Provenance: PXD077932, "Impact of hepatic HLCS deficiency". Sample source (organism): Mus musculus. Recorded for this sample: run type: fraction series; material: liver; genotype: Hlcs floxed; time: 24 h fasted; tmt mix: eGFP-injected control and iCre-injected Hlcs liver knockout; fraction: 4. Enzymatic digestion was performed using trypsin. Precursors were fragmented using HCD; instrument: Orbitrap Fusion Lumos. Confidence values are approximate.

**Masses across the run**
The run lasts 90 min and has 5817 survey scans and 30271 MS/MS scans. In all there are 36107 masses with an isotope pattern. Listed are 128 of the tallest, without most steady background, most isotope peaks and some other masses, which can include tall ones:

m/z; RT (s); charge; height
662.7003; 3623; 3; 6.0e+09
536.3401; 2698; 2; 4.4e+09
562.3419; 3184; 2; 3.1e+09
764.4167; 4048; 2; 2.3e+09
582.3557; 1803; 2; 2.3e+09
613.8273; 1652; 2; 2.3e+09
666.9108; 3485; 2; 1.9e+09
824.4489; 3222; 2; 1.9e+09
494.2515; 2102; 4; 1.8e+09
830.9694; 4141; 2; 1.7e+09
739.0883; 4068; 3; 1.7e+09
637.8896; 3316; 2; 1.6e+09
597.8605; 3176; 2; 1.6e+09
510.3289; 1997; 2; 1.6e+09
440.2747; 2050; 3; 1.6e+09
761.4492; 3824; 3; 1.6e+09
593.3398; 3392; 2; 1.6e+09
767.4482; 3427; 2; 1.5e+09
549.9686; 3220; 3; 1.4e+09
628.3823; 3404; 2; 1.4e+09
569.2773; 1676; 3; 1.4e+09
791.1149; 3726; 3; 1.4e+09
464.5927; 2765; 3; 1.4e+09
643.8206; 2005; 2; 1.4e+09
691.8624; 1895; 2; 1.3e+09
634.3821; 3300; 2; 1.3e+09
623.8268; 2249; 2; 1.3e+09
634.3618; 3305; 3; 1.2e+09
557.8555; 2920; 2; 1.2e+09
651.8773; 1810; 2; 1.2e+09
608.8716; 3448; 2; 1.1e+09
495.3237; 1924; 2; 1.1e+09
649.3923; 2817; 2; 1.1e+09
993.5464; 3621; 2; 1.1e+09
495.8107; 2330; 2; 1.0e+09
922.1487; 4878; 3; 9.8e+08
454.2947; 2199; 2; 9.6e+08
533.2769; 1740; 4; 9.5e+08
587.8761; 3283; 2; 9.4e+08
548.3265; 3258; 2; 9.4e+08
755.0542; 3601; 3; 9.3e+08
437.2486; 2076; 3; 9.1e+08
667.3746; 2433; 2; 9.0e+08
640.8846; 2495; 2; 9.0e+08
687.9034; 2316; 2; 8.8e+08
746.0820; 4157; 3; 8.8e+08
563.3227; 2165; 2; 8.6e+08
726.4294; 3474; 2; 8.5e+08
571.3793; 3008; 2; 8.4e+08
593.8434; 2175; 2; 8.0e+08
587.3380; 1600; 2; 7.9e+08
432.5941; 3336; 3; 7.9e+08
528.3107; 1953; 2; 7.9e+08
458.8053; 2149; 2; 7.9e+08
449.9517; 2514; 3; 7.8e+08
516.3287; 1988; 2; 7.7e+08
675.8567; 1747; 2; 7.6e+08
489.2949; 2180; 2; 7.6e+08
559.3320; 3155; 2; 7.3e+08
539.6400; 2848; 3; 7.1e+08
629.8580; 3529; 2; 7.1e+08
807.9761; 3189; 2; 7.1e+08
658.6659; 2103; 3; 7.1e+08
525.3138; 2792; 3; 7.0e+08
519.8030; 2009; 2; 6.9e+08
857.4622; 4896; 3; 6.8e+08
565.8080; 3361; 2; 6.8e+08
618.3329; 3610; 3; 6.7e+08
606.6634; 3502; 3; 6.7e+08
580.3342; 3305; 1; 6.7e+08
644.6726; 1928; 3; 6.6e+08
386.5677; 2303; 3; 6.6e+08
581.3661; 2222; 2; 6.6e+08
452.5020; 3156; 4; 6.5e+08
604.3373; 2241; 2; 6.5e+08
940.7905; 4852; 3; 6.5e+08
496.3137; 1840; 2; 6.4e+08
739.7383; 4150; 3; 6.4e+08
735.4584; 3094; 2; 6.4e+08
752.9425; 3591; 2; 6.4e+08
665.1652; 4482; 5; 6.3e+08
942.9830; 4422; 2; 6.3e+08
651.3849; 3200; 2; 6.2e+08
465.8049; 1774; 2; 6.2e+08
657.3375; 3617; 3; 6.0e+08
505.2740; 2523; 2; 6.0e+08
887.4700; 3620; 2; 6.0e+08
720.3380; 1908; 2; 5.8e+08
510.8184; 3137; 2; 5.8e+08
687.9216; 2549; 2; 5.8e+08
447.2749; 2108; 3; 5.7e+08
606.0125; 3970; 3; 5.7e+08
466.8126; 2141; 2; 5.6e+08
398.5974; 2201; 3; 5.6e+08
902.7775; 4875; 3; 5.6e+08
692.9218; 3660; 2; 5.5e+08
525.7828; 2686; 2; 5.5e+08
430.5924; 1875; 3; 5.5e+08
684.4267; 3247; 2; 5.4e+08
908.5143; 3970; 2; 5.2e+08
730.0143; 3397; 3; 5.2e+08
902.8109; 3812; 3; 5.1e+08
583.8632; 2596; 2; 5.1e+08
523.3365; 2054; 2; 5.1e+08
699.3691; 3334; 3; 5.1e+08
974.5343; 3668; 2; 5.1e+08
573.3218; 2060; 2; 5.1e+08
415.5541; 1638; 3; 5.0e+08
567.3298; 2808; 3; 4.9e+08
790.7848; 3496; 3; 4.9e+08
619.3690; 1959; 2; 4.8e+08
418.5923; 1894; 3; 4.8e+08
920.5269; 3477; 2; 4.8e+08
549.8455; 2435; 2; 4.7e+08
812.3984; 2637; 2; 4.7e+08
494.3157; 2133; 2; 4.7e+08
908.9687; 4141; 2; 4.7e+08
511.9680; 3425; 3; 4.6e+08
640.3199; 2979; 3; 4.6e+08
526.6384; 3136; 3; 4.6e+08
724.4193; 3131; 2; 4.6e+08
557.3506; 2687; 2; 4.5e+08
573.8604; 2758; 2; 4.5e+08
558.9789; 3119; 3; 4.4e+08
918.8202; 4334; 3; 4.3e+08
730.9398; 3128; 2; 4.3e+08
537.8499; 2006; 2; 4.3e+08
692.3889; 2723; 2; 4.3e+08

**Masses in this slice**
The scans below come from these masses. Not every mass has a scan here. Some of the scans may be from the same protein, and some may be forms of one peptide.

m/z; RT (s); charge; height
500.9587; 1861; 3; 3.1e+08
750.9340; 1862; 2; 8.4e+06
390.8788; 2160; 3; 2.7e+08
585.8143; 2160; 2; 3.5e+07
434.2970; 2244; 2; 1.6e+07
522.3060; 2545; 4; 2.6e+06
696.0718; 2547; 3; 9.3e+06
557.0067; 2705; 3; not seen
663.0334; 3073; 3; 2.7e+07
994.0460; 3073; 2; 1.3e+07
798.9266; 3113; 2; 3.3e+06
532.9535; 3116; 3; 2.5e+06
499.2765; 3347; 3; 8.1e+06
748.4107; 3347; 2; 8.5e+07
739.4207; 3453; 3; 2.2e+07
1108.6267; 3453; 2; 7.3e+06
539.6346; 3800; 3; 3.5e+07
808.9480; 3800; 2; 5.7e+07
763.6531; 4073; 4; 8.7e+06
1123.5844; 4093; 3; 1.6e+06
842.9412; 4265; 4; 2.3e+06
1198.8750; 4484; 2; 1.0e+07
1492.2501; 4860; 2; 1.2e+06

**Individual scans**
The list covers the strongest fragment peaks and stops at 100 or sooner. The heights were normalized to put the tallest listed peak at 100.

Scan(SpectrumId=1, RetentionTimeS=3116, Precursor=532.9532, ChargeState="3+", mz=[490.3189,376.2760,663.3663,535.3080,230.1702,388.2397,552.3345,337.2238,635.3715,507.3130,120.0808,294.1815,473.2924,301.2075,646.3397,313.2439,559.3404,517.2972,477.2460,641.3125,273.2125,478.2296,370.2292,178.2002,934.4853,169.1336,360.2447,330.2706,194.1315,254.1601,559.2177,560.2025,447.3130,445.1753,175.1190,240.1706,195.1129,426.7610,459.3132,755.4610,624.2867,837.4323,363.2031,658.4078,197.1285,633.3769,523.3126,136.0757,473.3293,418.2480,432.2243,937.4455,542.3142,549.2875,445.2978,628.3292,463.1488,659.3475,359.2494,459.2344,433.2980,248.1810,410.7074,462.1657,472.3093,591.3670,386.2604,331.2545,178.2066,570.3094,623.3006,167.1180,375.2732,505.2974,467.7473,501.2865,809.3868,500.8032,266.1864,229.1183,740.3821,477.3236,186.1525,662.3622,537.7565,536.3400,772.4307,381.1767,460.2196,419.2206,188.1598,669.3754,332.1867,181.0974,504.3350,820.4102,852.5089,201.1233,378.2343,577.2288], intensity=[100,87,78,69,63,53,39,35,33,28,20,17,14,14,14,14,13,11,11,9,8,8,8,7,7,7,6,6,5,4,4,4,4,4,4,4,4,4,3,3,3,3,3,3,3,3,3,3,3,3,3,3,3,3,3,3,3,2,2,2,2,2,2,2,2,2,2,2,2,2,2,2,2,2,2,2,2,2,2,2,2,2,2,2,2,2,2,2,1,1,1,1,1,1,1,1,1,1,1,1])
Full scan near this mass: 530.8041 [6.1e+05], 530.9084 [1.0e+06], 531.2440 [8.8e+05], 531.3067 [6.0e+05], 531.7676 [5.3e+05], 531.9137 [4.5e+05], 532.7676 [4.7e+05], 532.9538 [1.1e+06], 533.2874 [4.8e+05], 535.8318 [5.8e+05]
Peaks accounted for: 120.0808 is immonium F, 167.1180 is PP-CO internal, 169.1336 is PV-CO internal, 195.1129 is PP internal, 197.1285 is PV internal, 230.1702 is cleaved tag, 273.2125 is a1, 294.1815 is PPV internal, 301.2075 is b1, 359.2494 is y1-NH3, 360.2447 is a2, 370.2292 is b2-H2O, 376.2760 is y1, 388.2397 is b2, 410.7074 is y5-NH3^2+, 419.2206 is y5^2+, 445.1753 is PPVC(triox) internal, 459.2344 is y6-NH3^2+, 460.2196 is SFQP internal, 462.1657 is PVC(triox)N internal, 467.7473 is y6^2+, 472.3093 is y2-H2O, 473.2924 is y2-NH3, 490.3189 is y2, 507.3130 is a3, 517.2972 is b3-H2O, 535.3080 is b3, 559.2177 is PPVC(triox)N internal, 623.3006 is y3-H2O, 624.2867 is y3-NH3, 635.3715 is a4, 641.3125 is y3, 646.3397 is b4-NH3, 663.3663 is b4, 740.3821 is y4, 820.4102 is y5-NH3, 837.4323 is y5, 934.4853 is y6
Sequence: (tmt)-ASFQPPVC(triox)NK(tmt) [0.90]
From: 3-hydroxyanthranilate 3,4-dioxygenase (Haao, Q78JT3)

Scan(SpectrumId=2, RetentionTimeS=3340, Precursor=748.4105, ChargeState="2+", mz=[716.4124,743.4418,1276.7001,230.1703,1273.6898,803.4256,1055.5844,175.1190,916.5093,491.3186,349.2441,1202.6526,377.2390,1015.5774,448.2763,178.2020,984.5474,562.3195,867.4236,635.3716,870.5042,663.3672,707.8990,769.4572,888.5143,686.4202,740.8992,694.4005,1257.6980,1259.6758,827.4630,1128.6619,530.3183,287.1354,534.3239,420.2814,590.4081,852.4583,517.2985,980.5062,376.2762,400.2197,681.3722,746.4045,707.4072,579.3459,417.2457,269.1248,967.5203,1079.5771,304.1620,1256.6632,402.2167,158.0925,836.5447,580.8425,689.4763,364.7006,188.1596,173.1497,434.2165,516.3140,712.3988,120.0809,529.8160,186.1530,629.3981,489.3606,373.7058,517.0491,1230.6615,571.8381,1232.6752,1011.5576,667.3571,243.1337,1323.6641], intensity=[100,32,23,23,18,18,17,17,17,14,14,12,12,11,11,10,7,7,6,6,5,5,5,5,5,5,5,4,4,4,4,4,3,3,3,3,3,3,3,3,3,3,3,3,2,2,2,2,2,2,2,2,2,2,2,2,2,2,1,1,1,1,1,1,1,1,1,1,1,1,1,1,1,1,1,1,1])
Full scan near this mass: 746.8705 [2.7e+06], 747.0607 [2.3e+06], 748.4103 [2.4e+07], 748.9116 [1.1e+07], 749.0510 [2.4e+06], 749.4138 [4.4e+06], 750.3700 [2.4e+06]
Peaks accounted for: 120.0809 is immonium F, 158.0925 is y1-NH3, 175.1190 is y1, 230.1703 is cleaved tag, 287.1354 is y2-NH3, 304.1620 is y2, 349.2441 is a1, 377.2390 is b1, 400.2197 is y3-NH3, 417.2457 is y3, 420.2814 is a2, 448.2763 is b2, 516.3140 is y4, 534.3239 is a3, 562.3195 is b3, 629.3981 is y5, 635.3716 is a4, 663.3672 is b4, 686.4202 is y6, 716.4124 is p-CH4SO^2+, 746.4045 is b5-CH4SO, 769.4572 is y7-CH4SO, 803.4256 is b6-CH4SO, 867.4236 is b6, 870.5042 is y8-CH4SO, 916.5093 is b7-CH4SO, 980.5062 is b7, 984.5474 is y9-CH4SO, 1015.5774 is b8-CH4SO, 1055.5844 is y10-CH4SO, 1079.5771 is b8, 1128.6619 is b9-CH4SO, 1257.6980 is b10-CH4SO
Sequence: (tmt)-FANTM(ox)GLVIER [0.99]
From: 3-hydroxyanthranilate 3,4-dioxygenase (Haao, Q78JT3)

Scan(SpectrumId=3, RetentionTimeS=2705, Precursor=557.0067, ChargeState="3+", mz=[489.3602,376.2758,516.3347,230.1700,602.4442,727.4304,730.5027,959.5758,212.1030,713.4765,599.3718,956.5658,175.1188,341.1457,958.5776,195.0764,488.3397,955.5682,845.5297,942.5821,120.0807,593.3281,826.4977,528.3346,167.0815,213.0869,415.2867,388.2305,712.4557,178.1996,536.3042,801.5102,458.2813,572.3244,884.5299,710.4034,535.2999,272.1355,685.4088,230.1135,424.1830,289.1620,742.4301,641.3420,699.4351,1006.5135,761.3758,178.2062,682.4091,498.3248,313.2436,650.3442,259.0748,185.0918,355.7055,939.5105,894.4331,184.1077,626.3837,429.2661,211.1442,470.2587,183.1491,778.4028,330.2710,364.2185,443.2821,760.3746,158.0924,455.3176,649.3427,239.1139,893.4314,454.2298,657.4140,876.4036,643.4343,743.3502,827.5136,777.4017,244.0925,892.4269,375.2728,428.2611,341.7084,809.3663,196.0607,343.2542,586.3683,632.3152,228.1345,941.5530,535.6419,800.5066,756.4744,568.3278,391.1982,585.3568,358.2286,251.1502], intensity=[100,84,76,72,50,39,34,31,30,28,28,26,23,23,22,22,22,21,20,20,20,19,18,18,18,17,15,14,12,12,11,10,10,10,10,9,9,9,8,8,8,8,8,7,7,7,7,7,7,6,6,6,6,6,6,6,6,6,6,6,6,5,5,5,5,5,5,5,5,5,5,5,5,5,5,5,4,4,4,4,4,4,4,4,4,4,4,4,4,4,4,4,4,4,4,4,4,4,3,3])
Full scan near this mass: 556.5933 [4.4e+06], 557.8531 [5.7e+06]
Peaks accounted for: 230.1700 is cleaved tag, 341.1457 is PDQ internal, 355.7055 is b5-NH3^2+, 364.2185 is b5^2+, 376.2758 is y1, 424.1830 is PNPD internal, 454.2298 is PDQL internal, 470.2587 is b7^2+, 488.3397 is a3, 489.3602 is y2, 498.3248 is b3-H2O, 516.3347 is b3, 602.4442 is y3, 626.3837 is GK(tmt)PN internal, 699.4351 is a5, 710.4034 is b5-NH3, 713.4765 is y4-NH3, 727.4304 is b5, 730.5027 is y4, 827.5136 is y5-H2O, 845.5297 is y5, 939.5105 is b7, 942.5821 is y6
Sequence: TGK(tmt)PNPDQLLK(tmt) [0.99]
From: 3-hydroxyanthranilate 3,4-dioxygenase (Haao, Q78JT3)

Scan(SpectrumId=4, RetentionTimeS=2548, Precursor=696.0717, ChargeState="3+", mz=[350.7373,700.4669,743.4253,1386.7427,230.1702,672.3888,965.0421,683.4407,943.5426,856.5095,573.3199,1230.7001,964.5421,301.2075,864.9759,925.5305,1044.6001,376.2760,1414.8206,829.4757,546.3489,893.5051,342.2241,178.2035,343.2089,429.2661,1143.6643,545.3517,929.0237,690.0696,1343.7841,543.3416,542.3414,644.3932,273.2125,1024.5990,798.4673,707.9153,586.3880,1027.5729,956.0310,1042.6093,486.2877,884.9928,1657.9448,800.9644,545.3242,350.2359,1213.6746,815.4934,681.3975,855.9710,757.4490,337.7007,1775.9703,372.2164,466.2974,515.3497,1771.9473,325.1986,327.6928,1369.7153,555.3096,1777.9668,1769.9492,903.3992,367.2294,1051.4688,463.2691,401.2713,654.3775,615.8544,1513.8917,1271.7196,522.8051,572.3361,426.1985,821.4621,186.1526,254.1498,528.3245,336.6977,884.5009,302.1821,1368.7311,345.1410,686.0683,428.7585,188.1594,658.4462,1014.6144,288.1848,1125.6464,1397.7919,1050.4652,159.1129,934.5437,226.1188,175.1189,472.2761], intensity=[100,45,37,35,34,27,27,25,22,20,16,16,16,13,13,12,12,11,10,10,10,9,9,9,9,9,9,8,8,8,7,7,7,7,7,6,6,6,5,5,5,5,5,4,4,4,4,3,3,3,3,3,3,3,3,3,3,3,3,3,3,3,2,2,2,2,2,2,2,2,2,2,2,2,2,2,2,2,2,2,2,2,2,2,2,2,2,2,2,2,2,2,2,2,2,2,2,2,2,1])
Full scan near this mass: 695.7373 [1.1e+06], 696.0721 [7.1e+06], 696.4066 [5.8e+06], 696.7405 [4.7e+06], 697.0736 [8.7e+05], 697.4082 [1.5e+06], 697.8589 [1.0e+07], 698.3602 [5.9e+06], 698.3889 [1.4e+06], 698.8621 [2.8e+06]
Peaks accounted for: 230.1702 is cleaved tag, 273.2125 is a1, 301.2075 is b1, 325.1986 is PAR internal, 342.2241 is y4-NH3^2+, 345.1410 is TQD internal, 350.7373 is y4^2+, 376.2760 is y1, 401.2713 is a2, 429.2661 is b2, 472.2761 is y6^2+, 486.2877 is b3, 515.3497 is y2-NH3, 522.8051 is y7^2+, 545.3242 is a4, 555.3096 is b4-H2O, 572.3361 is y8^2+, 573.3199 is b4, 586.3880 is y3-NH3, 615.8544 is y9^2+, 644.3932 is a5, 654.3775 is b5-H2O, 672.3888 is b5, 683.4407 is y4-NH3, 690.0696 is p-H2O^3+, 700.4669 is y4, 707.9153 is y11^2+, 743.4253 is b6, 757.4490 is y12^2+, 798.4673 is y5-NH3, 800.9644 is y13^2+, 815.4934 is y5, 829.4757 is y14^2+, 855.9710 is b15^2+, 856.5095 is b7, 884.5009 is y15-H2O^2+, 884.9928 is y15-NH3^2+, 893.5051 is y15^2+, 925.5305 is b8-H2O, 943.5426 is b8, 1014.6144 is a9, 1024.5990 is b9-H2O, 1027.5729 is y7-NH3, 1042.6093 is b9, 1044.6001 is y7, 1125.6464 is b10-H2O, 1143.6643 is b10, 1213.6746 is y9-NH3, 1230.7001 is y9, 1271.7196 is b11, 1343.7841 is y10, 1368.7311 is b12-H2O, 1369.7153 is b12-NH3, 1386.7427 is b12, 1397.7919 is y11-NH3, 1414.8206 is y11, 1513.8917 is y12, 1657.9448 is y14
Sequence: (tmt)-AQGSVALSVTQDPARK(tmt) [0.99]
From: 3-hydroxyanthranilate 3,4-dioxygenase (Haao, Q78JT3)

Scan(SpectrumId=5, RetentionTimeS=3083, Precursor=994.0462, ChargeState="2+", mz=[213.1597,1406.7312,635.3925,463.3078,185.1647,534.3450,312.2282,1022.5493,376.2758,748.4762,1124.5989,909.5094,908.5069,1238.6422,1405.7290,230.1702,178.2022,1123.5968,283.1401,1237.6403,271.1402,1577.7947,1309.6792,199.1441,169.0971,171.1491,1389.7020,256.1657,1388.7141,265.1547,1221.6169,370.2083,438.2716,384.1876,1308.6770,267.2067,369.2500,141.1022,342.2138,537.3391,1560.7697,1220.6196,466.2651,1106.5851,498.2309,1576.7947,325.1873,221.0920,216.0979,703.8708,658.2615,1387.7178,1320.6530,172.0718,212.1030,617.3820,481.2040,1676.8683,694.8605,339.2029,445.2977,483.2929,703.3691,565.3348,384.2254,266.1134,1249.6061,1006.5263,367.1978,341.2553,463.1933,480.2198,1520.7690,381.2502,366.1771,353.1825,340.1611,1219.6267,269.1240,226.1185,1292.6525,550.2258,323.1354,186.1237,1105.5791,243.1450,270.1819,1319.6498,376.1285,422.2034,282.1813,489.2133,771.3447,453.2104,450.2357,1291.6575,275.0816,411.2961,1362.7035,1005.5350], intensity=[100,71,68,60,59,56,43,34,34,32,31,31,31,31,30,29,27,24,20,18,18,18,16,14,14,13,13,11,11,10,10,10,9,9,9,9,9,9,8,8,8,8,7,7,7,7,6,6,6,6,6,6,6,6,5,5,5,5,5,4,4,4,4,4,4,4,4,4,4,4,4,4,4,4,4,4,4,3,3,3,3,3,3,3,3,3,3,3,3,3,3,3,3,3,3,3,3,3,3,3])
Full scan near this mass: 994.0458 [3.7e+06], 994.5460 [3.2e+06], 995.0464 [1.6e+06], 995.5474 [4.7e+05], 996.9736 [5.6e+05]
Peaks accounted for: 141.1022 is PA-CO internal, 169.0971 is PA internal, 171.1491 is VV-CO internal, 172.0718 is GN internal, 185.1647 is a2, 199.1441 is VV internal, 212.1030 is NP internal, 213.1597 is b2, 216.0979 is NT internal, 230.1702 is cleaved tag, 256.1657 is VVG internal, 269.1240 is GNP internal, 271.1402 is VGN internal, 275.0816 is NC(cam) internal, 283.1401 is NPA internal, 312.2282 is b3, 340.1611 is GNPA internal, 369.2500 is IVVG internal, 370.2083 is VVGN internal, 376.1285 is TNC(cam) internal, 376.2758 is y1, 384.1876 is PANT internal, 411.2961 is b4, 445.2977 is y2-H2O, 463.3078 is y2, 489.2133 is TNC(cam)L internal, 498.2309 is PANTN internal, 534.3450 is y3, 565.3348 is b6-NH3, 617.3820 is y4-H2O, 635.3925 is y4, 658.2615 is PANTNC(cam) internal, 694.8605 is y11-NH3^2+, 703.3691 is y11^2+, 703.8708 is y11^2+ isotope, 748.4762 is y5, 908.5069 is y6, 909.5094 is y6 isotope, 1022.5493 is y7, 1105.5791 is y8-H2O, 1123.5968 is y8, 1124.5989 is y8 isotope, 1219.6267 is y9-H2O, 1220.6196 is y9-NH3, 1221.6169 is y9-NH3 isotope, 1237.6403 is y9, 1291.6575 is y10-NH3, 1292.6525 is y10-NH3 isotope, 1308.6770 is y10, 1387.7178 is y11-H2O, 1388.7141 is y11-NH3, 1405.7290 is y11, 1576.7947 is y13
Sequence: VIVVGNPANTNC(cam)LTASK(tmt) [0.99]
From: Malate dehydrogenase, cytoplasmic (Mdh1, P14152)

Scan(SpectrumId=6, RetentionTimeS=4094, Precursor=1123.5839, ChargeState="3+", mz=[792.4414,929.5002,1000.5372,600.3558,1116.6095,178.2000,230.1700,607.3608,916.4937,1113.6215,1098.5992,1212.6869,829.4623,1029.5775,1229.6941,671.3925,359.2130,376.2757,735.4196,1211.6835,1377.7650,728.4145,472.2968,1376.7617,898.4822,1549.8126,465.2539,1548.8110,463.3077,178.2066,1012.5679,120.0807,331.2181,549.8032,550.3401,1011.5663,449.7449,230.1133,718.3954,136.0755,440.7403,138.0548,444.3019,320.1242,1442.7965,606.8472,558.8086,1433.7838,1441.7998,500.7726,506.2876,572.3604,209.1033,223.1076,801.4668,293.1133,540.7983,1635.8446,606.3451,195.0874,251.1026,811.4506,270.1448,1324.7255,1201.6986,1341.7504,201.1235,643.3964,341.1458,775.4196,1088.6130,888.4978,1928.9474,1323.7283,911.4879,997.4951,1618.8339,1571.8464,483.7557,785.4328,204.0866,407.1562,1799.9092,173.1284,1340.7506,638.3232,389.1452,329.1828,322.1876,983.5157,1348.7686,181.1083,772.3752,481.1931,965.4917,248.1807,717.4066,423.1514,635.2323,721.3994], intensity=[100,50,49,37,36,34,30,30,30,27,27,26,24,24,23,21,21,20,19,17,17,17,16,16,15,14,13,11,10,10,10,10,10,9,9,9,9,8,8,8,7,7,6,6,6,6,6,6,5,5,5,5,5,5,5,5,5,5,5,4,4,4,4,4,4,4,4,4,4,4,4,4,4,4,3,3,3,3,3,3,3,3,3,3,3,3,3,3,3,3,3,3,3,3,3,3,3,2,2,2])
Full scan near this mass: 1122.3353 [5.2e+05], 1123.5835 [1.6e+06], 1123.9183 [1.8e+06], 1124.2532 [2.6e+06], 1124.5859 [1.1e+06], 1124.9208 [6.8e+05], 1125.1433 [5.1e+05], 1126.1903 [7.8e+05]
Peaks accounted for: 120.0807 is immonium F, 136.0755 is immonium Y, 173.1284 is SL-CO internal, 181.1083 is AH-CO internal, 195.0874 is HG internal, 201.1235 is SL internal, 209.1033 is AH internal, 223.1076 is SY-CO internal, 230.1133 is TQ internal, 230.1700 is cleaved tag, 251.1026 is SY internal, 293.1133 is YE internal, 320.1242 is FGD internal, 322.1876 is IAH internal, 329.1828 is TQV internal, 331.2181 is a1, 359.2130 is b1, 376.2757 is y1, 407.1562 is FGDS internal, 423.1514 is GDSY internal, 444.3019 is a2, 463.3077 is y2, 465.2539 is y7^2+, 472.2968 is b2, 481.1931 is SYET internal, 500.7726 is y8^2+, 550.3401 is y3, 572.3604 is a3, 600.3558 is b3, 606.8472 is y10^2+, 607.3608 is y4, 643.3964 is a4, 671.3925 is b4, 717.4066 is y5-H2O, 718.3954 is y5-NH3, 721.3994 is y12^2+, 728.4145 is b5, 735.4196 is y5, 775.4196 is y6-NH3, 792.4414 is y6, 801.4668 is a6, 811.4506 is b6-H2O, 829.4623 is b6, 888.4978 is a7, 898.4822 is b7-H2O, 911.4879 is y7-H2O, 916.4937 is b7, 929.5002 is y7, 983.5157 is y8-NH3, 1000.5372 is y8, 1011.5663 is b8-H2O, 1012.5679 is b8-H2O isotope, 1029.5775 is b8, 1088.6130 is a9, 1098.5992 is b9-H2O, 1113.6215 is y9, 1116.6095 is b9, 1201.6986 is a10, 1211.6835 is b10-H2O, 1212.6869 is y10, 1229.6941 is b10, 1323.7283 is y11-NH3, 1324.7255 is y11-NH3 isotope, 1340.7506 is y11, 1341.7504 is y11 isotope, 1348.7686 is a11, 1376.7617 is b11, 1377.7650 is b11 isotope, 1433.7838 is b12, 1441.7998 is y12, 1442.7965 is y12 isotope, 1548.8110 is b13, 1549.8126 is b13 isotope, 1635.8446 is b14
Sequence: (tmt)-ELQAGTSLSLFGDSYETQVIAHGQGSSK(tmt) [0.99]
From: 3-hydroxyanthranilate 3,4-dioxygenase (Haao, Q78JT3)

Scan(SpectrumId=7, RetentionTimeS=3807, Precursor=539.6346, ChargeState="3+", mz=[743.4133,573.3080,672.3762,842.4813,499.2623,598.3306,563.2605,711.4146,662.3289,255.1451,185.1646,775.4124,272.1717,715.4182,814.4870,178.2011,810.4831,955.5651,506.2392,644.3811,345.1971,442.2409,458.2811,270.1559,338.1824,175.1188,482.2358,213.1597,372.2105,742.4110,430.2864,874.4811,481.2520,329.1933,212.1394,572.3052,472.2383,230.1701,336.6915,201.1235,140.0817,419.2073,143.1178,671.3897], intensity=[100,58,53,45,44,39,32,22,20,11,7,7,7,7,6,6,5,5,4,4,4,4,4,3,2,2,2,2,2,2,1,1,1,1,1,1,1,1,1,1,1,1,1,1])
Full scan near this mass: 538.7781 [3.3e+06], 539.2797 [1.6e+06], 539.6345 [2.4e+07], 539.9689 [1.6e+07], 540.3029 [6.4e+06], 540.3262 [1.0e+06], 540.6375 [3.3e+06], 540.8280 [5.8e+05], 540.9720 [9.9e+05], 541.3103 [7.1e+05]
Peaks accounted for: 175.1188 is y1, 185.1646 is VL-CO internal, 213.1597 is VL internal, 230.1701 is cleaved tag, 255.1451 is y2-NH3, 272.1717 is y2, 345.1971 is b1, 419.2073 is y3, 430.2864 is a2, 442.2409 is y4-CH4SO, 458.2811 is b2, 499.2623 is y5-CH4SO, 506.2392 is y4, 563.2605 is y5, 573.3080 is b3, 598.3306 is y6-CH4SO, 644.3811 is a4, 662.3289 is y6, 672.3762 is b4, 711.4146 is y7-CH4SO, 715.4182 is a5, 743.4133 is b5, 775.4124 is y7, 810.4831 is y8-CH4SO, 814.4870 is a6, 842.4813 is b6, 874.4811 is y8, 955.5651 is b7
Sequence: (tmt)-DLDVAVLVGSM(ox)PR [0.99]
From: Malate dehydrogenase, cytoplasmic (Mdh1, P14152)

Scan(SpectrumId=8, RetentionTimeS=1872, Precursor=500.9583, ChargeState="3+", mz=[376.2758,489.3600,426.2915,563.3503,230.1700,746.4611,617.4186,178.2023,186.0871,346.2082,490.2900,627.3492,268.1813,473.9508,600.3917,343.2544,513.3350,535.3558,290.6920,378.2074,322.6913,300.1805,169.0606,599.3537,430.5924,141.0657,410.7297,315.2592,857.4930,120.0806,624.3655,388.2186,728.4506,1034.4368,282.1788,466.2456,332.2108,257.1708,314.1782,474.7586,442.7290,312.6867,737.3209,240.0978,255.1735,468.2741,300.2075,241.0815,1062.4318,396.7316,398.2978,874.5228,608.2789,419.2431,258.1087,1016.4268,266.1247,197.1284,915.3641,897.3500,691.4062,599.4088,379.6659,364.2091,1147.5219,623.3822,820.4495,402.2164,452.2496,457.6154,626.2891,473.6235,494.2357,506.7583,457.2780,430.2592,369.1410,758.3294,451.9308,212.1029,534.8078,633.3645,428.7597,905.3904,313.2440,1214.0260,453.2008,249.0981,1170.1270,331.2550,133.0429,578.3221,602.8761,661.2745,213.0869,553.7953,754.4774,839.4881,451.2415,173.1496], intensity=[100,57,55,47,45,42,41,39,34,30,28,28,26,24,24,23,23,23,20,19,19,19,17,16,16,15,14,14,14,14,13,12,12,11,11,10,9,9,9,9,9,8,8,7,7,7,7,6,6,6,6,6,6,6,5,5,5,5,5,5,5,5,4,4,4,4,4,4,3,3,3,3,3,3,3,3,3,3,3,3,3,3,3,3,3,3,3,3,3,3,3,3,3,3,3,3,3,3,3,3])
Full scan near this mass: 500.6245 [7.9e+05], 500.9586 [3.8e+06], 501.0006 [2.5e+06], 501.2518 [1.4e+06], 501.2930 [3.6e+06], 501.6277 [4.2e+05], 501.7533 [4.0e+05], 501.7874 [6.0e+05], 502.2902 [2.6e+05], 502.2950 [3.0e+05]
Peaks accounted for: 230.1700 is cleaved tag, 314.1782 is b3^2+, 315.2592 is a1, 343.2544 is b1, 376.2758 is y1, 378.2074 is b4^2+, 426.2915 is b2-CH4SO, 428.7597 is y5-H2O^2+, 442.7290 is b5^2+, 489.3600 is y2, 490.2900 is b2, 506.7583 is b6^2+, 563.3503 is b3-CH4SO, 599.3537 is a3, 599.4088 is y3-H2O, 600.3917 is y3-NH3, 617.4186 is y3, 627.3492 is b3, 691.4062 is b4-CH4SO, 728.4506 is y4-H2O, 746.4611 is y4, 820.4495 is b5-CH4SO, 857.4930 is y5-NH3, 874.5228 is y5
Sequence: (tmt)-LM(ox)HQEQLK(tmt) [0.99]
From: 3-hydroxyanthranilate 3,4-dioxygenase (Haao, Q78JT3)

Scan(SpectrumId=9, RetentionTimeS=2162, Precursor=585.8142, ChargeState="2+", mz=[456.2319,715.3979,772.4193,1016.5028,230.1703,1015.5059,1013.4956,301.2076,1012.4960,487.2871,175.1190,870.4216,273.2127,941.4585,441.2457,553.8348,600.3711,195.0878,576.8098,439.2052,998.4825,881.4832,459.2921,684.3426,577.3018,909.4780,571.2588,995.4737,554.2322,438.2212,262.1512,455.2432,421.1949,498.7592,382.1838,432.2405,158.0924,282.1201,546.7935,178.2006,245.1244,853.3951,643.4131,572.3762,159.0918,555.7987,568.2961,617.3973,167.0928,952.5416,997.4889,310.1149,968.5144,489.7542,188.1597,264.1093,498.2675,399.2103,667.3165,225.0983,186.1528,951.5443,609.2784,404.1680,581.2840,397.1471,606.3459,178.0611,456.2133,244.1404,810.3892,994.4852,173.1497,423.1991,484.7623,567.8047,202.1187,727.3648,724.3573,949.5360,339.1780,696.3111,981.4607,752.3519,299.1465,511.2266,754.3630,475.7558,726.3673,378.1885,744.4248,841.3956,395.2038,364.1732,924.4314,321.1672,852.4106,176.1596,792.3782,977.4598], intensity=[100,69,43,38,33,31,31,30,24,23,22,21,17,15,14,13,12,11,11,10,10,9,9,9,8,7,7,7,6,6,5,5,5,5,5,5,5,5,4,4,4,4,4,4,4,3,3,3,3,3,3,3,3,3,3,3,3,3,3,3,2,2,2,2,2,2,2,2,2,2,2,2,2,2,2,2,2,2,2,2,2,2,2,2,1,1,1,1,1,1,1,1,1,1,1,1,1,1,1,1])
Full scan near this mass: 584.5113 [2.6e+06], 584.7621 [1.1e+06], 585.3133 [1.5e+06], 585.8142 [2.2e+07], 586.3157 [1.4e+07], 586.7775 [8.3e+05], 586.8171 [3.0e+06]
Peaks accounted for: 158.0924 is y1-NH3, 159.0918 is immonium W, 167.0928 is GH-CO internal, 175.1190 is y1, 195.0878 is GH internal, 225.0983 is HS internal, 230.1703 is cleaved tag, 244.1404 is y2-H2O, 245.1244 is y2-NH3, 262.1512 is y2, 264.1093 is GHS-H2O internal, 273.2127 is a1, 282.1201 is GHS internal, 301.2076 is b1, 310.1149 is DGH internal, 382.1838 is y3-NH3, 397.1471 is DGHS internal, 399.2103 is y3, 423.1991 is LDGH internal, 438.2212 is y4-H2O, 439.2052 is y4-NH3, 455.2432 is b6^2+, 456.2319 is y4, 459.2921 is a2, 487.2871 is b2, 489.7542 is b7-H2O^2+, 498.7592 is b7^2+, 554.2322 is y5-NH3, 571.2588 is y5, 572.3762 is a3, 576.8098 is p-H2O^2+, 577.3018 is p-NH3^2+, 600.3711 is b3, 667.3165 is y6-NH3, 684.3426 is y6, 715.3979 is b4, 744.4248 is a5, 772.4193 is b5, 852.4106 is y7-H2O, 853.3951 is y7-NH3, 870.4216 is y7, 881.4832 is a6, 909.4780 is b6
Sequence: (tmt)-AWLDGHSR [0.99]
From: 3-hydroxyanthranilate 3,4-dioxygenase (Haao, Q78JT3)

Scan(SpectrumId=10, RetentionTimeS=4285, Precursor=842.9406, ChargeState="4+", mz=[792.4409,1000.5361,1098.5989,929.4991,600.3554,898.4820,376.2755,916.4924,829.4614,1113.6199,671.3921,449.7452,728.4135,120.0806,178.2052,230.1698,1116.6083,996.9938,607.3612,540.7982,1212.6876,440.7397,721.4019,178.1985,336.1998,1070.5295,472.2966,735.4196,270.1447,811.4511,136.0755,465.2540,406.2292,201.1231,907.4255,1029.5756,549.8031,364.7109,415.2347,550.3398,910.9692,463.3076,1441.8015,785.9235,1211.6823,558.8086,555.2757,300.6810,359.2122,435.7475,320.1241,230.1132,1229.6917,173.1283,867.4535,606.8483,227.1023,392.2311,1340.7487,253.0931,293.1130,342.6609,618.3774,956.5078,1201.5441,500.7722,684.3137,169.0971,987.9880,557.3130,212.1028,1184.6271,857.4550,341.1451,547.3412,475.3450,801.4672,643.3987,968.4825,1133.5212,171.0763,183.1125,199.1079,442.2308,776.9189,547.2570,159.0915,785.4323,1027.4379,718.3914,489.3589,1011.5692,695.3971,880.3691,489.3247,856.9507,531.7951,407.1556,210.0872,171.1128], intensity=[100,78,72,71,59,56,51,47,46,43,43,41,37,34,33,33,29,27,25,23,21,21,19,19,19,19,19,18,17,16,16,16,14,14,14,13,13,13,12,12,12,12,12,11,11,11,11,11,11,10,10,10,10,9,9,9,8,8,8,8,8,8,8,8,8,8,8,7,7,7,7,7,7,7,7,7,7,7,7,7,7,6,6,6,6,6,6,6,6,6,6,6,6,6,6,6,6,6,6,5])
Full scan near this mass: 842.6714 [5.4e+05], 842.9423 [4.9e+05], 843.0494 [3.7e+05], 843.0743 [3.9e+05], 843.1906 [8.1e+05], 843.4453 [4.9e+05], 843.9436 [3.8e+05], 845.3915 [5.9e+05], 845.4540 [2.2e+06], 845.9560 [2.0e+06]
The same neutral mass as scan 6, in a different charge state, but 3 min later. Recurring here: scan 6's y8, y8^2+, y9, y10, y10^2+, y11, y12 and y12^2+.
Peaks accounted for: 120.0806 is immonium F, 136.0755 is immonium Y, 173.1283 is SL-CO internal, 183.1125 is SL-H2O internal, 201.1231 is SL internal, 212.1028 is TQ-H2O internal, 230.1132 is TQ internal, 230.1698 is cleaved tag, 293.1130 is YE internal, 320.1241 is FGD internal, 359.2122 is b1, 376.2755 is y1, 407.1556 is FGDS internal, 463.3076 is y2, 465.2540 is y7^2+, 472.2966 is b2, 500.7722 is y8^2+, 550.3398 is y3, 557.3130 is y9^2+, 600.3554 is b3, 606.8483 is y10^2+, 607.3612 is y4, 643.3987 is a4, 671.3921 is b4, 718.3914 is y5-NH3, 721.4019 is y12^2+, 728.4135 is b5, 735.4196 is y5, 776.9189 is y13-H2O^2+, 785.9235 is y13^2+, 792.4409 is y6, 801.4672 is a6, 811.4511 is b6-H2O, 829.4614 is b6, 867.4535 is y14^2+, 898.4820 is b7-H2O, 910.9692 is y15^2+, 916.4924 is b7, 929.4991 is y7, 968.4825 is y16^2+, 987.9880 is y17-H2O^2+, 996.9938 is y17^2+, 1000.5361 is y8, 1011.5692 is b8-H2O, 1029.5756 is b8, 1070.5295 is y18^2+, 1098.5989 is b9-H2O, 1113.6199 is y9, 1116.6083 is b9, 1211.6823 is b10-H2O, 1212.6876 is y10, 1229.6917 is b10, 1340.7487 is y11, 1441.8015 is y12
Sequence: (tmt)-ELQAGTSLSLFGDSYETQVIAHGQGSSK(tmt) [0.99]
From: 3-hydroxyanthranilate 3,4-dioxygenase (Haao, Q78JT3)

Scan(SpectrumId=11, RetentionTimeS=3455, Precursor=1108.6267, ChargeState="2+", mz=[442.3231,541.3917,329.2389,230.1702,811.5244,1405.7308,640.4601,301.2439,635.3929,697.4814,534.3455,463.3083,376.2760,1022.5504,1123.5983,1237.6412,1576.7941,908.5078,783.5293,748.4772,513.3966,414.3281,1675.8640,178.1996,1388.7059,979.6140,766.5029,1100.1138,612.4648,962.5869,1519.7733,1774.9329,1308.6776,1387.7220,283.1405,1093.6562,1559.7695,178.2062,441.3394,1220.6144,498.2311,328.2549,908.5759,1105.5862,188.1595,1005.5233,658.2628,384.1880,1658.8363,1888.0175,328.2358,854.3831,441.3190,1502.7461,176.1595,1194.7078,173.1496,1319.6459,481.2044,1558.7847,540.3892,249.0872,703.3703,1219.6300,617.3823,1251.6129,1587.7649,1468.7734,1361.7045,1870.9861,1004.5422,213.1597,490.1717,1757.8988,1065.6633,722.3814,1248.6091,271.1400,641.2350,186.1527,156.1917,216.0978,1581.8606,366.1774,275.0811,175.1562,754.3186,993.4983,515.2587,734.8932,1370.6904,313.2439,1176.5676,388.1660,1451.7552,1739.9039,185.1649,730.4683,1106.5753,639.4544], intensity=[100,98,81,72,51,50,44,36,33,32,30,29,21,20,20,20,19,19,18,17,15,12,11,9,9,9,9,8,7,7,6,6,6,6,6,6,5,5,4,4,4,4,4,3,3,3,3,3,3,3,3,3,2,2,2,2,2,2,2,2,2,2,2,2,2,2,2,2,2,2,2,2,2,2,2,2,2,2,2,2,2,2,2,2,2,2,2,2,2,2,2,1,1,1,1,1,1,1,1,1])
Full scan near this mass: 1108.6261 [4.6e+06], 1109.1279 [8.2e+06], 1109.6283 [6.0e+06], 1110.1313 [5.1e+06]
Relative to scan 5, this peptide measures about 229.16 Da heavier. The peaks in common include scan 5's y6, y7, y8, y9, y10, y11, y11^2+ and y13. Shifted by that mass: scan 5's b2 to 442.3231, b3 to 541.3917, b4 to 640.4601.
Peaks accounted for: 185.1649 is IV-CO internal, 213.1597 is IV internal, 216.0978 is NT internal, 230.1702 is cleaved tag, 271.1400 is VGN internal, 275.0811 is NC(cam) internal, 283.1405 is NPA internal, 301.2439 is a1, 329.2389 is b1, 376.2760 is y1, 384.1880 is PANT internal, 388.1660 is NC(cam)L internal, 414.3281 is a2, 442.3231 is b2, 463.3083 is y2, 490.1717 is NTNC(cam) internal, 498.2311 is PANTN internal, 513.3966 is a3, 534.3455 is y3, 541.3917 is b3, 612.4648 is a4, 617.3823 is y4-H2O, 635.3929 is y4, 640.4601 is b4, 658.2628 is PANTNC(cam) internal, 697.4814 is b5, 703.3703 is y11^2+, 730.4683 is y5-H2O, 748.4772 is y5, 783.5293 is a6, 811.5244 is b6, 908.5078 is y6, 908.5759 is b7, 962.5869 is b8-NH3, 979.6140 is b8, 1004.5422 is y7-H2O, 1005.5233 is y7-NH3, 1022.5504 is y7, 1065.6633 is a9, 1093.6562 is b9, 1100.1138 is p-NH3^2+, 1105.5862 is y8-H2O, 1106.5753 is y8-NH3, 1123.5983 is y8, 1194.7078 is b10, 1219.6300 is y9-H2O, 1220.6144 is y9-NH3, 1237.6412 is y9, 1308.6776 is y10, 1387.7220 is y11-H2O, 1388.7059 is y11-NH3, 1405.7308 is y11, 1451.7552 is b12-NH3, 1468.7734 is b12, 1502.7461 is y12-NH3, 1519.7733 is y12, 1558.7847 is y13-H2O, 1559.7695 is y13-NH3, 1576.7941 is y13, 1581.8606 is b13, 1658.8363 is y14-NH3, 1675.8640 is y14, 1757.8988 is y15-NH3, 1774.9329 is y15, 1870.9861 is y16-NH3, 1888.0175 is y16
Sequence: (tmt)-VIVVGNPANTNC(cam)LTASK(tmt) [0.99]
From: Malate dehydrogenase, cytoplasmic (Mdh1, P14152)

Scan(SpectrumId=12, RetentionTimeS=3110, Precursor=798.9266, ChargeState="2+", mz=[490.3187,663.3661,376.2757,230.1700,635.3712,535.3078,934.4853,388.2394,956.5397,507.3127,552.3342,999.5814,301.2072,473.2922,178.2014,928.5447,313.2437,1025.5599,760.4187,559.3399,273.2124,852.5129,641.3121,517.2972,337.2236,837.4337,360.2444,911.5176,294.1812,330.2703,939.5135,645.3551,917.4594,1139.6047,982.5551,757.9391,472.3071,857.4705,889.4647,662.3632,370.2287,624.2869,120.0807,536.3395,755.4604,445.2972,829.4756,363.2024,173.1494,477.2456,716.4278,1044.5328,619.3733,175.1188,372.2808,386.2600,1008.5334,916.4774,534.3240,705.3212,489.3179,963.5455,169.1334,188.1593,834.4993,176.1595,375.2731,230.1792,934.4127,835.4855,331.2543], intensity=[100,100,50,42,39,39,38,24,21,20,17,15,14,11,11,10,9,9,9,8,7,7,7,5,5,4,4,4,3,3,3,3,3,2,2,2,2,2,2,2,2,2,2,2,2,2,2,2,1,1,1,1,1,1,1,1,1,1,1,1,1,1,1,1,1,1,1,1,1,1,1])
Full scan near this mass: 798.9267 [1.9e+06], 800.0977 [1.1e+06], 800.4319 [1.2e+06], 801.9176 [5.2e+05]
The same neutral mass as scan 1, at another charge and at about the same time. The peaks in common include that scan's b2, b3, b4, y1, y2, y3, y5 and y6.
Peaks accounted for: 120.0807 is immonium F, 230.1700 is cleaved tag, 273.2124 is a1, 294.1812 is PPV internal, 301.2072 is b1, 360.2444 is a2, 370.2287 is b2-H2O, 376.2757 is y1, 388.2394 is b2, 472.3071 is y2-H2O, 473.2922 is y2-NH3, 490.3187 is y2, 507.3127 is a3, 517.2972 is b3-H2O, 535.3078 is b3, 624.2869 is y3-NH3, 635.3712 is a4, 641.3121 is y3, 645.3551 is b4-H2O, 663.3661 is b4, 760.4187 is b5, 829.4756 is a6, 837.4337 is y5, 857.4705 is b6, 917.4594 is y6-NH3, 928.5447 is a7, 934.4853 is y6, 939.5135 is b7-NH3, 956.5397 is b7
Sequence: (tmt)-ASFQPPVC(triox)NK(tmt) [0.90]
From: 3-hydroxyanthranilate 3,4-dioxygenase (Haao, Q78JT3)

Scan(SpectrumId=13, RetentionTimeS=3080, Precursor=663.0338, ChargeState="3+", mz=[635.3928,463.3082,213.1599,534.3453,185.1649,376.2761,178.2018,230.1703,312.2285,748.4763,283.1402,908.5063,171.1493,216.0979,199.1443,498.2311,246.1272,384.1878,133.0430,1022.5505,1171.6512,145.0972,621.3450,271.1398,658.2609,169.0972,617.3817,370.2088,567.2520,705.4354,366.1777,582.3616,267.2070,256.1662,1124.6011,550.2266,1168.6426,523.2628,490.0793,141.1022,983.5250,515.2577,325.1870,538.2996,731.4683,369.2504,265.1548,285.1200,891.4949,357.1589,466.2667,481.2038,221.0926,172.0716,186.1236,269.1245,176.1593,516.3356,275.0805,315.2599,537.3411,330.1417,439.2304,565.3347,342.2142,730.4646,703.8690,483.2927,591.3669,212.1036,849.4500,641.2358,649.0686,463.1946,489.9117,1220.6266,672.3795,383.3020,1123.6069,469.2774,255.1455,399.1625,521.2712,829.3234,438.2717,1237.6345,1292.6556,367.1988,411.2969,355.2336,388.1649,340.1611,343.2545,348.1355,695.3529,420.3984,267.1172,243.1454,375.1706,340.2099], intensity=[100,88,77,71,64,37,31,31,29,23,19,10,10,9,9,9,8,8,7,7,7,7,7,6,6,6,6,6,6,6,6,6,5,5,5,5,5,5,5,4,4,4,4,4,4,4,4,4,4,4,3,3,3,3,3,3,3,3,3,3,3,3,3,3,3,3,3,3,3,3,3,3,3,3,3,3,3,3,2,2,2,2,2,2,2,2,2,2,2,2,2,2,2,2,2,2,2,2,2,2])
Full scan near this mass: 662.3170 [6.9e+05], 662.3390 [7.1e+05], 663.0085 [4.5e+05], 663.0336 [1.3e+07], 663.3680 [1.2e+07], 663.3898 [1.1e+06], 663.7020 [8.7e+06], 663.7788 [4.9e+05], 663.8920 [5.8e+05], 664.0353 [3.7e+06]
The same neutral mass as scan 5, in a different charge state and at about the same time. The peaks in common include that scan's y2, y3, y4, y5, y6, y7, y8 and y9.
Peaks accounted for: 133.0430 is immonium C(cam), 141.1022 is PA-CO internal, 169.0972 is PA internal, 171.1493 is VV-CO internal, 172.0716 is GN internal, 185.1649 is a2, 199.1443 is VV internal, 212.1036 is NP internal, 213.1599 is b2, 216.0979 is NT internal, 230.1703 is cleaved tag, 256.1662 is VVG internal, 269.1245 is GNP internal, 271.1398 is VGN internal, 275.0805 is NC(cam) internal, 283.1402 is NPA internal, 312.2285 is b3, 330.1417 is NTN internal, 340.1611 is GNPA internal, 357.1589 is C(cam)LT-H2O internal, 369.2504 is IVVG internal, 370.2088 is VVGN internal, 375.1706 is C(cam)LT internal, 376.2761 is y1, 383.3020 is a4, 384.1878 is PANT internal, 388.1649 is NC(cam)L internal, 411.2969 is b4, 463.3082 is y2, 498.2311 is PANTN internal, 516.3356 is y3-H2O, 534.3453 is y3, 565.3347 is b6-NH3, 582.3616 is b6, 617.3817 is y4-H2O, 635.3928 is y4, 658.2609 is PANTNC(cam) internal, 730.4646 is y5-H2O, 748.4763 is y5, 908.5063 is y6, 1022.5505 is y7, 1123.6069 is y8, 1237.6345 is y9
Sequence: VIVVGNPANTNC(cam)LTASK(tmt) [0.99]
From: Malate dehydrogenase, cytoplasmic (Mdh1, P14152)

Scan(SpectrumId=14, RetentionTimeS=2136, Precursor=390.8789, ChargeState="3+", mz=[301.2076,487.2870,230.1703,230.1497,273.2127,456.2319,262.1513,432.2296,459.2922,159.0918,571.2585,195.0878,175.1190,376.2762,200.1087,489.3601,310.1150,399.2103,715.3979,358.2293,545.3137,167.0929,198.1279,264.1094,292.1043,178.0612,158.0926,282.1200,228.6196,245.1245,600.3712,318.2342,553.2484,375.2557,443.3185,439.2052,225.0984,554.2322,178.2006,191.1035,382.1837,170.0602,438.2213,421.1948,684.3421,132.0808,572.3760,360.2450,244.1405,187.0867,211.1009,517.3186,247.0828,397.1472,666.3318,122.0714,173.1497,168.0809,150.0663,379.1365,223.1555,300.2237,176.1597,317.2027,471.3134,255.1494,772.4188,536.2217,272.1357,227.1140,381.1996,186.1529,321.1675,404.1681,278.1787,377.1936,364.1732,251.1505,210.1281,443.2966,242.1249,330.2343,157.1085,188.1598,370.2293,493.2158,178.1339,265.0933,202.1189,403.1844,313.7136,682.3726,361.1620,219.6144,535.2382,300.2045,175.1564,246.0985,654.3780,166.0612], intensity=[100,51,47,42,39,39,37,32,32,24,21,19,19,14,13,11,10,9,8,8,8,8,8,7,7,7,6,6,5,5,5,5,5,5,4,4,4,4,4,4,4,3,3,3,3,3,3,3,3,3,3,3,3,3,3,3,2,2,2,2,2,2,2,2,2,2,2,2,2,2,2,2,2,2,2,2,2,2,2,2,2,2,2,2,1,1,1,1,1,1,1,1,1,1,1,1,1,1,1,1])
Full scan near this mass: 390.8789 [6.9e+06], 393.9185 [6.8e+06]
The same neutral mass as scan 9, in a different charge state and at about the same time. The peaks in common include that scan's b4, b5, y1, y2, y3, y4, y5 and y6.
Peaks accounted for: 157.1085 is y1-H2O, 158.0926 is y1-NH3, 159.0918 is immonium W, 167.0929 is GH-CO internal, 175.1190 is y1, 191.1035 is y3-H2O^2+, 195.0878 is GH internal, 200.1087 is y3^2+, 219.6144 is y4-H2O^2+, 225.0984 is HS internal, 228.6196 is y4^2+, 230.1703 is cleaved tag, 244.1405 is y2-H2O, 245.1245 is y2-NH3, 262.1513 is y2, 264.1094 is GHS-H2O internal, 273.2127 is a1, 282.1200 is GHS internal, 301.2076 is b1, 310.1150 is DGH internal, 381.1996 is y3-H2O, 382.1837 is y3-NH3, 397.1472 is DGHS internal, 399.2103 is y3, 438.2213 is y4-H2O, 439.2052 is y4-NH3, 456.2319 is y4, 459.2922 is a2, 487.2870 is b2, 553.2484 is y5-H2O, 554.2322 is y5-NH3, 571.2585 is y5, 572.3760 is a3, 600.3712 is b3, 666.3318 is y6-H2O, 684.3421 is y6, 715.3979 is b4, 772.4188 is b5
Sequence: (tmt)-AWLDGHSR [0.99]
From: 3-hydroxyanthranilate 3,4-dioxygenase (Haao, Q78JT3)

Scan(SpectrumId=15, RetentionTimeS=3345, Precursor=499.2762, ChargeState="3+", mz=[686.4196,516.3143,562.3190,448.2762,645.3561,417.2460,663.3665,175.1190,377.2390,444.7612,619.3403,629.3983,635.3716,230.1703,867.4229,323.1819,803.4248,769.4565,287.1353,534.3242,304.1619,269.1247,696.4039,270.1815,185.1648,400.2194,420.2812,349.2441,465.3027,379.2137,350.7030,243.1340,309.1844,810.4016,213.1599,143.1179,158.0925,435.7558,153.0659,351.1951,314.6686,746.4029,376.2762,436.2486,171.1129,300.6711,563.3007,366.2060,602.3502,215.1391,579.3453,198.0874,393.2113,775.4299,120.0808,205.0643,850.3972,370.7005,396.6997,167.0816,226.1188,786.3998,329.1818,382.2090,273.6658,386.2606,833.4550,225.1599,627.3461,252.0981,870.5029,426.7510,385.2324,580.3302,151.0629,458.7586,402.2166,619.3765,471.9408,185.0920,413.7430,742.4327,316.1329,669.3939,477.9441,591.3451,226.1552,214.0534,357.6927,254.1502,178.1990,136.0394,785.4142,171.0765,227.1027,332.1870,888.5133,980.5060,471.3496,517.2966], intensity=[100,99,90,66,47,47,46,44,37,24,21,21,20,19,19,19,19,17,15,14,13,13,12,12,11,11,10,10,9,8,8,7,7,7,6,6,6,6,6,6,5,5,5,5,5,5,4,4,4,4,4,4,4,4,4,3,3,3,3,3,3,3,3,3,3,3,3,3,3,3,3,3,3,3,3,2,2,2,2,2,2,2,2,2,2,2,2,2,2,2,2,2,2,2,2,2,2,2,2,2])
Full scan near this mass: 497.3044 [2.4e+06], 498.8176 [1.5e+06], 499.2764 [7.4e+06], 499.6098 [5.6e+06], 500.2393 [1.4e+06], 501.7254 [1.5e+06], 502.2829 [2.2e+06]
The same neutral mass as scan 2, at another charge and at about the same time. The peaks in common include that scan's b6, b7, y1, y2, y3, y4, y5 and y6.
Peaks accounted for: 120.0808 is immonium F, 143.1179 is GL-CO internal, 158.0925 is y1-NH3, 171.1129 is GL internal, 175.1190 is y1, 185.1648 is LV-CO internal, 205.0643 is M(ox)G internal, 213.1599 is LV internal, 215.1391 is IE-CO internal, 230.1703 is cleaved tag, 243.1340 is IE internal, 270.1815 is GLV internal, 287.1353 is y2-NH3, 304.1619 is y2, 349.2441 is a1, 377.2390 is b1, 400.2194 is y3-NH3, 417.2460 is y3, 420.2812 is a2, 448.2762 is b2, 477.9441 is p-CH4SO^3+, 516.3143 is y4, 534.3242 is a3, 562.3190 is b3, 629.3983 is y5, 635.3716 is a4, 645.3561 is b4-H2O, 663.3665 is b4, 669.3939 is y6-NH3, 686.4196 is y6, 746.4029 is b5-CH4SO, 769.4565 is y7-CH4SO, 803.4248 is b6-CH4SO, 810.4016 is b5, 833.4550 is y7, 850.3972 is b6-NH3, 867.4229 is b6, 870.5029 is y8-CH4SO, 980.5060 is b7
Sequence: (tmt)-FANTM(ox)GLVIER [0.99]
From: 3-hydroxyanthranilate 3,4-dioxygenase (Haao, Q78JT3)

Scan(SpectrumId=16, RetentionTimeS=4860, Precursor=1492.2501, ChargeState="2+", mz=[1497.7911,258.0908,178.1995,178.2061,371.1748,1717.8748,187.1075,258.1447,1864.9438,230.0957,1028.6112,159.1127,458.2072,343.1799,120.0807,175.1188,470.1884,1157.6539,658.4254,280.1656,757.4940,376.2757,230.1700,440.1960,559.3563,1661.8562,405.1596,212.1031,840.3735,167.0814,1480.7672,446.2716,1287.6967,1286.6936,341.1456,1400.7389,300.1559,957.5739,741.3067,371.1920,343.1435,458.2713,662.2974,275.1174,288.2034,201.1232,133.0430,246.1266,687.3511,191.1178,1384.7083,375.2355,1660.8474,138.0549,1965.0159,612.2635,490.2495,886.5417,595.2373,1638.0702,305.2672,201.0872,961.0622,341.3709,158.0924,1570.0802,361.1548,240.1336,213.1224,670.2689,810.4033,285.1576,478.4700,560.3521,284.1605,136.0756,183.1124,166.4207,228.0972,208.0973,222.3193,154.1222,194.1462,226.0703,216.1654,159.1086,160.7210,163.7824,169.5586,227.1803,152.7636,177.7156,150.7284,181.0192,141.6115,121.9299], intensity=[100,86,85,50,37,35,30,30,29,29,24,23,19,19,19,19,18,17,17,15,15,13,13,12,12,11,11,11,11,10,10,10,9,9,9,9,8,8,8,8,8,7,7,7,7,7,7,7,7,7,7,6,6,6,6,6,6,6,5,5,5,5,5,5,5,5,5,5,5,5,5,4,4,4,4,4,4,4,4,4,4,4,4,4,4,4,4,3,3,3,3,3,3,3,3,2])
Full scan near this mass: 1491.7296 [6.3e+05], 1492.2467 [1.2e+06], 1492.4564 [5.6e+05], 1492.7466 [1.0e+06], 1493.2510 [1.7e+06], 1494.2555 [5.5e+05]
Peaks accounted for: 120.0807 is immonium F, 133.0430 is immonium C(cam), 136.0756 is immonium Y, 158.0924 is y1-NH3, 159.1127 is a2, 175.1188 is y1, 187.1075 is b2, 240.1336 is b3-H2O, 258.1447 is b3, 288.2034 is y2, 300.1559 is AEV internal, 341.1456 is PNE internal, 343.1435 is C(cam)IS-H2O internal, 361.1548 is C(cam)IS internal, 371.1748 is PC(cam)I internal, 371.1920 is AAEV internal, 375.2355 is y3, 405.1596 is FPC(cam) internal, 446.2716 is y4, 458.2072 is PC(cam)IS internal, 470.1884 is PNEE internal, 559.3563 is y5, 612.2635 is PNEEAA internal, 658.4254 is y6, 662.2974 is b6, 757.4940 is y7, 886.5417 is y8, 957.5739 is y9, 1028.6112 is y10, 1157.6539 is y11, 1286.6936 is y12, 1287.6967 is y12 isotope, 1400.7389 is y13, 1480.7672 is y14-NH3, 1497.7911 is y14, 1660.8474 is y15, 1661.8562 is y15 isotope, 1717.8748 is y16, 1864.9438 is y17
Sequence: SVAFPC(cam)ISTGVFGYPNEEAAEVVLASLR [0.99]
From: ADP-ribose glycohydrolase MACROD1 (Macrod1, Q922B1)

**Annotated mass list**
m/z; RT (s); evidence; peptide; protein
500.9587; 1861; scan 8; (tmt)-LM(ox)HQEQLK(tmt); Haao
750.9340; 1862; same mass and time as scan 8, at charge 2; (tmt)-LM(ox)HQEQLK(tmt); Haao
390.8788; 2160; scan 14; (tmt)-AWLDGHSR; Haao
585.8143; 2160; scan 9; (tmt)-AWLDGHSR; Haao
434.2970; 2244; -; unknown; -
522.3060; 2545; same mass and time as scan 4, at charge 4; (tmt)-AQGSVALSVTQDPARK(tmt); Haao
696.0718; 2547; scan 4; (tmt)-AQGSVALSVTQDPARK(tmt); Haao
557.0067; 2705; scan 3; TGK(tmt)PNPDQLLK(tmt); Haao
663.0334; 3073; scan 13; VIVVGNPANTNC(cam)LTASK(tmt); Mdh1
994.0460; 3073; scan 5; VIVVGNPANTNC(cam)LTASK(tmt); Mdh1
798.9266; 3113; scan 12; (tmt)-ASFQPPVC(triox)NK(tmt); Haao
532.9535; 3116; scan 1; (tmt)-ASFQPPVC(triox)NK(tmt); Haao
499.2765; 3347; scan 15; (tmt)-FANTM(ox)GLVIER; Haao
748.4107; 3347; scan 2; (tmt)-FANTM(ox)GLVIER; Haao
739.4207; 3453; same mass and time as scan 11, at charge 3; (tmt)-VIVVGNPANTNC(cam)LTASK(tmt); Mdh1
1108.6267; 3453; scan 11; (tmt)-VIVVGNPANTNC(cam)LTASK(tmt); Mdh1
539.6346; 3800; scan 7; (tmt)-DLDVAVLVGSM(ox)PR; Mdh1
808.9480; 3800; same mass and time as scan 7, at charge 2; (tmt)-DLDVAVLVGSM(ox)PR; Mdh1
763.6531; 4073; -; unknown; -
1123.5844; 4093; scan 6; (tmt)-ELQAGTSLSLFGDSYETQVIAHGQGSSK(tmt); Haao
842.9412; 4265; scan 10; (tmt)-ELQAGTSLSLFGDSYETQVIAHGQGSSK(tmt); Haao
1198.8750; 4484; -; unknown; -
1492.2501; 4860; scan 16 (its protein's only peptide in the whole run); SVAFPC(cam)ISTGVFGYPNEEAAEVVLASLR; Macrod1 (rests on one peptide)

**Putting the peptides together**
- Scans 1, 2, 3, 4, 6, 8, 9, 10, 12, 14 and 15: 7 peptides of 3-hydroxyanthranilate 3,4-dioxygenase (Haao, Q78JT3). These scans cover residues 16-33, 96-106, 156-166, 185-220 and 267-282 of its 286 residues.
- Scans 5, 7, 11 and 13: 2 peptides of Malate dehydrogenase, cytoplasmic (Mdh1, P14152). These scans cover residues 80-92 and 126-142 of its 334 residues.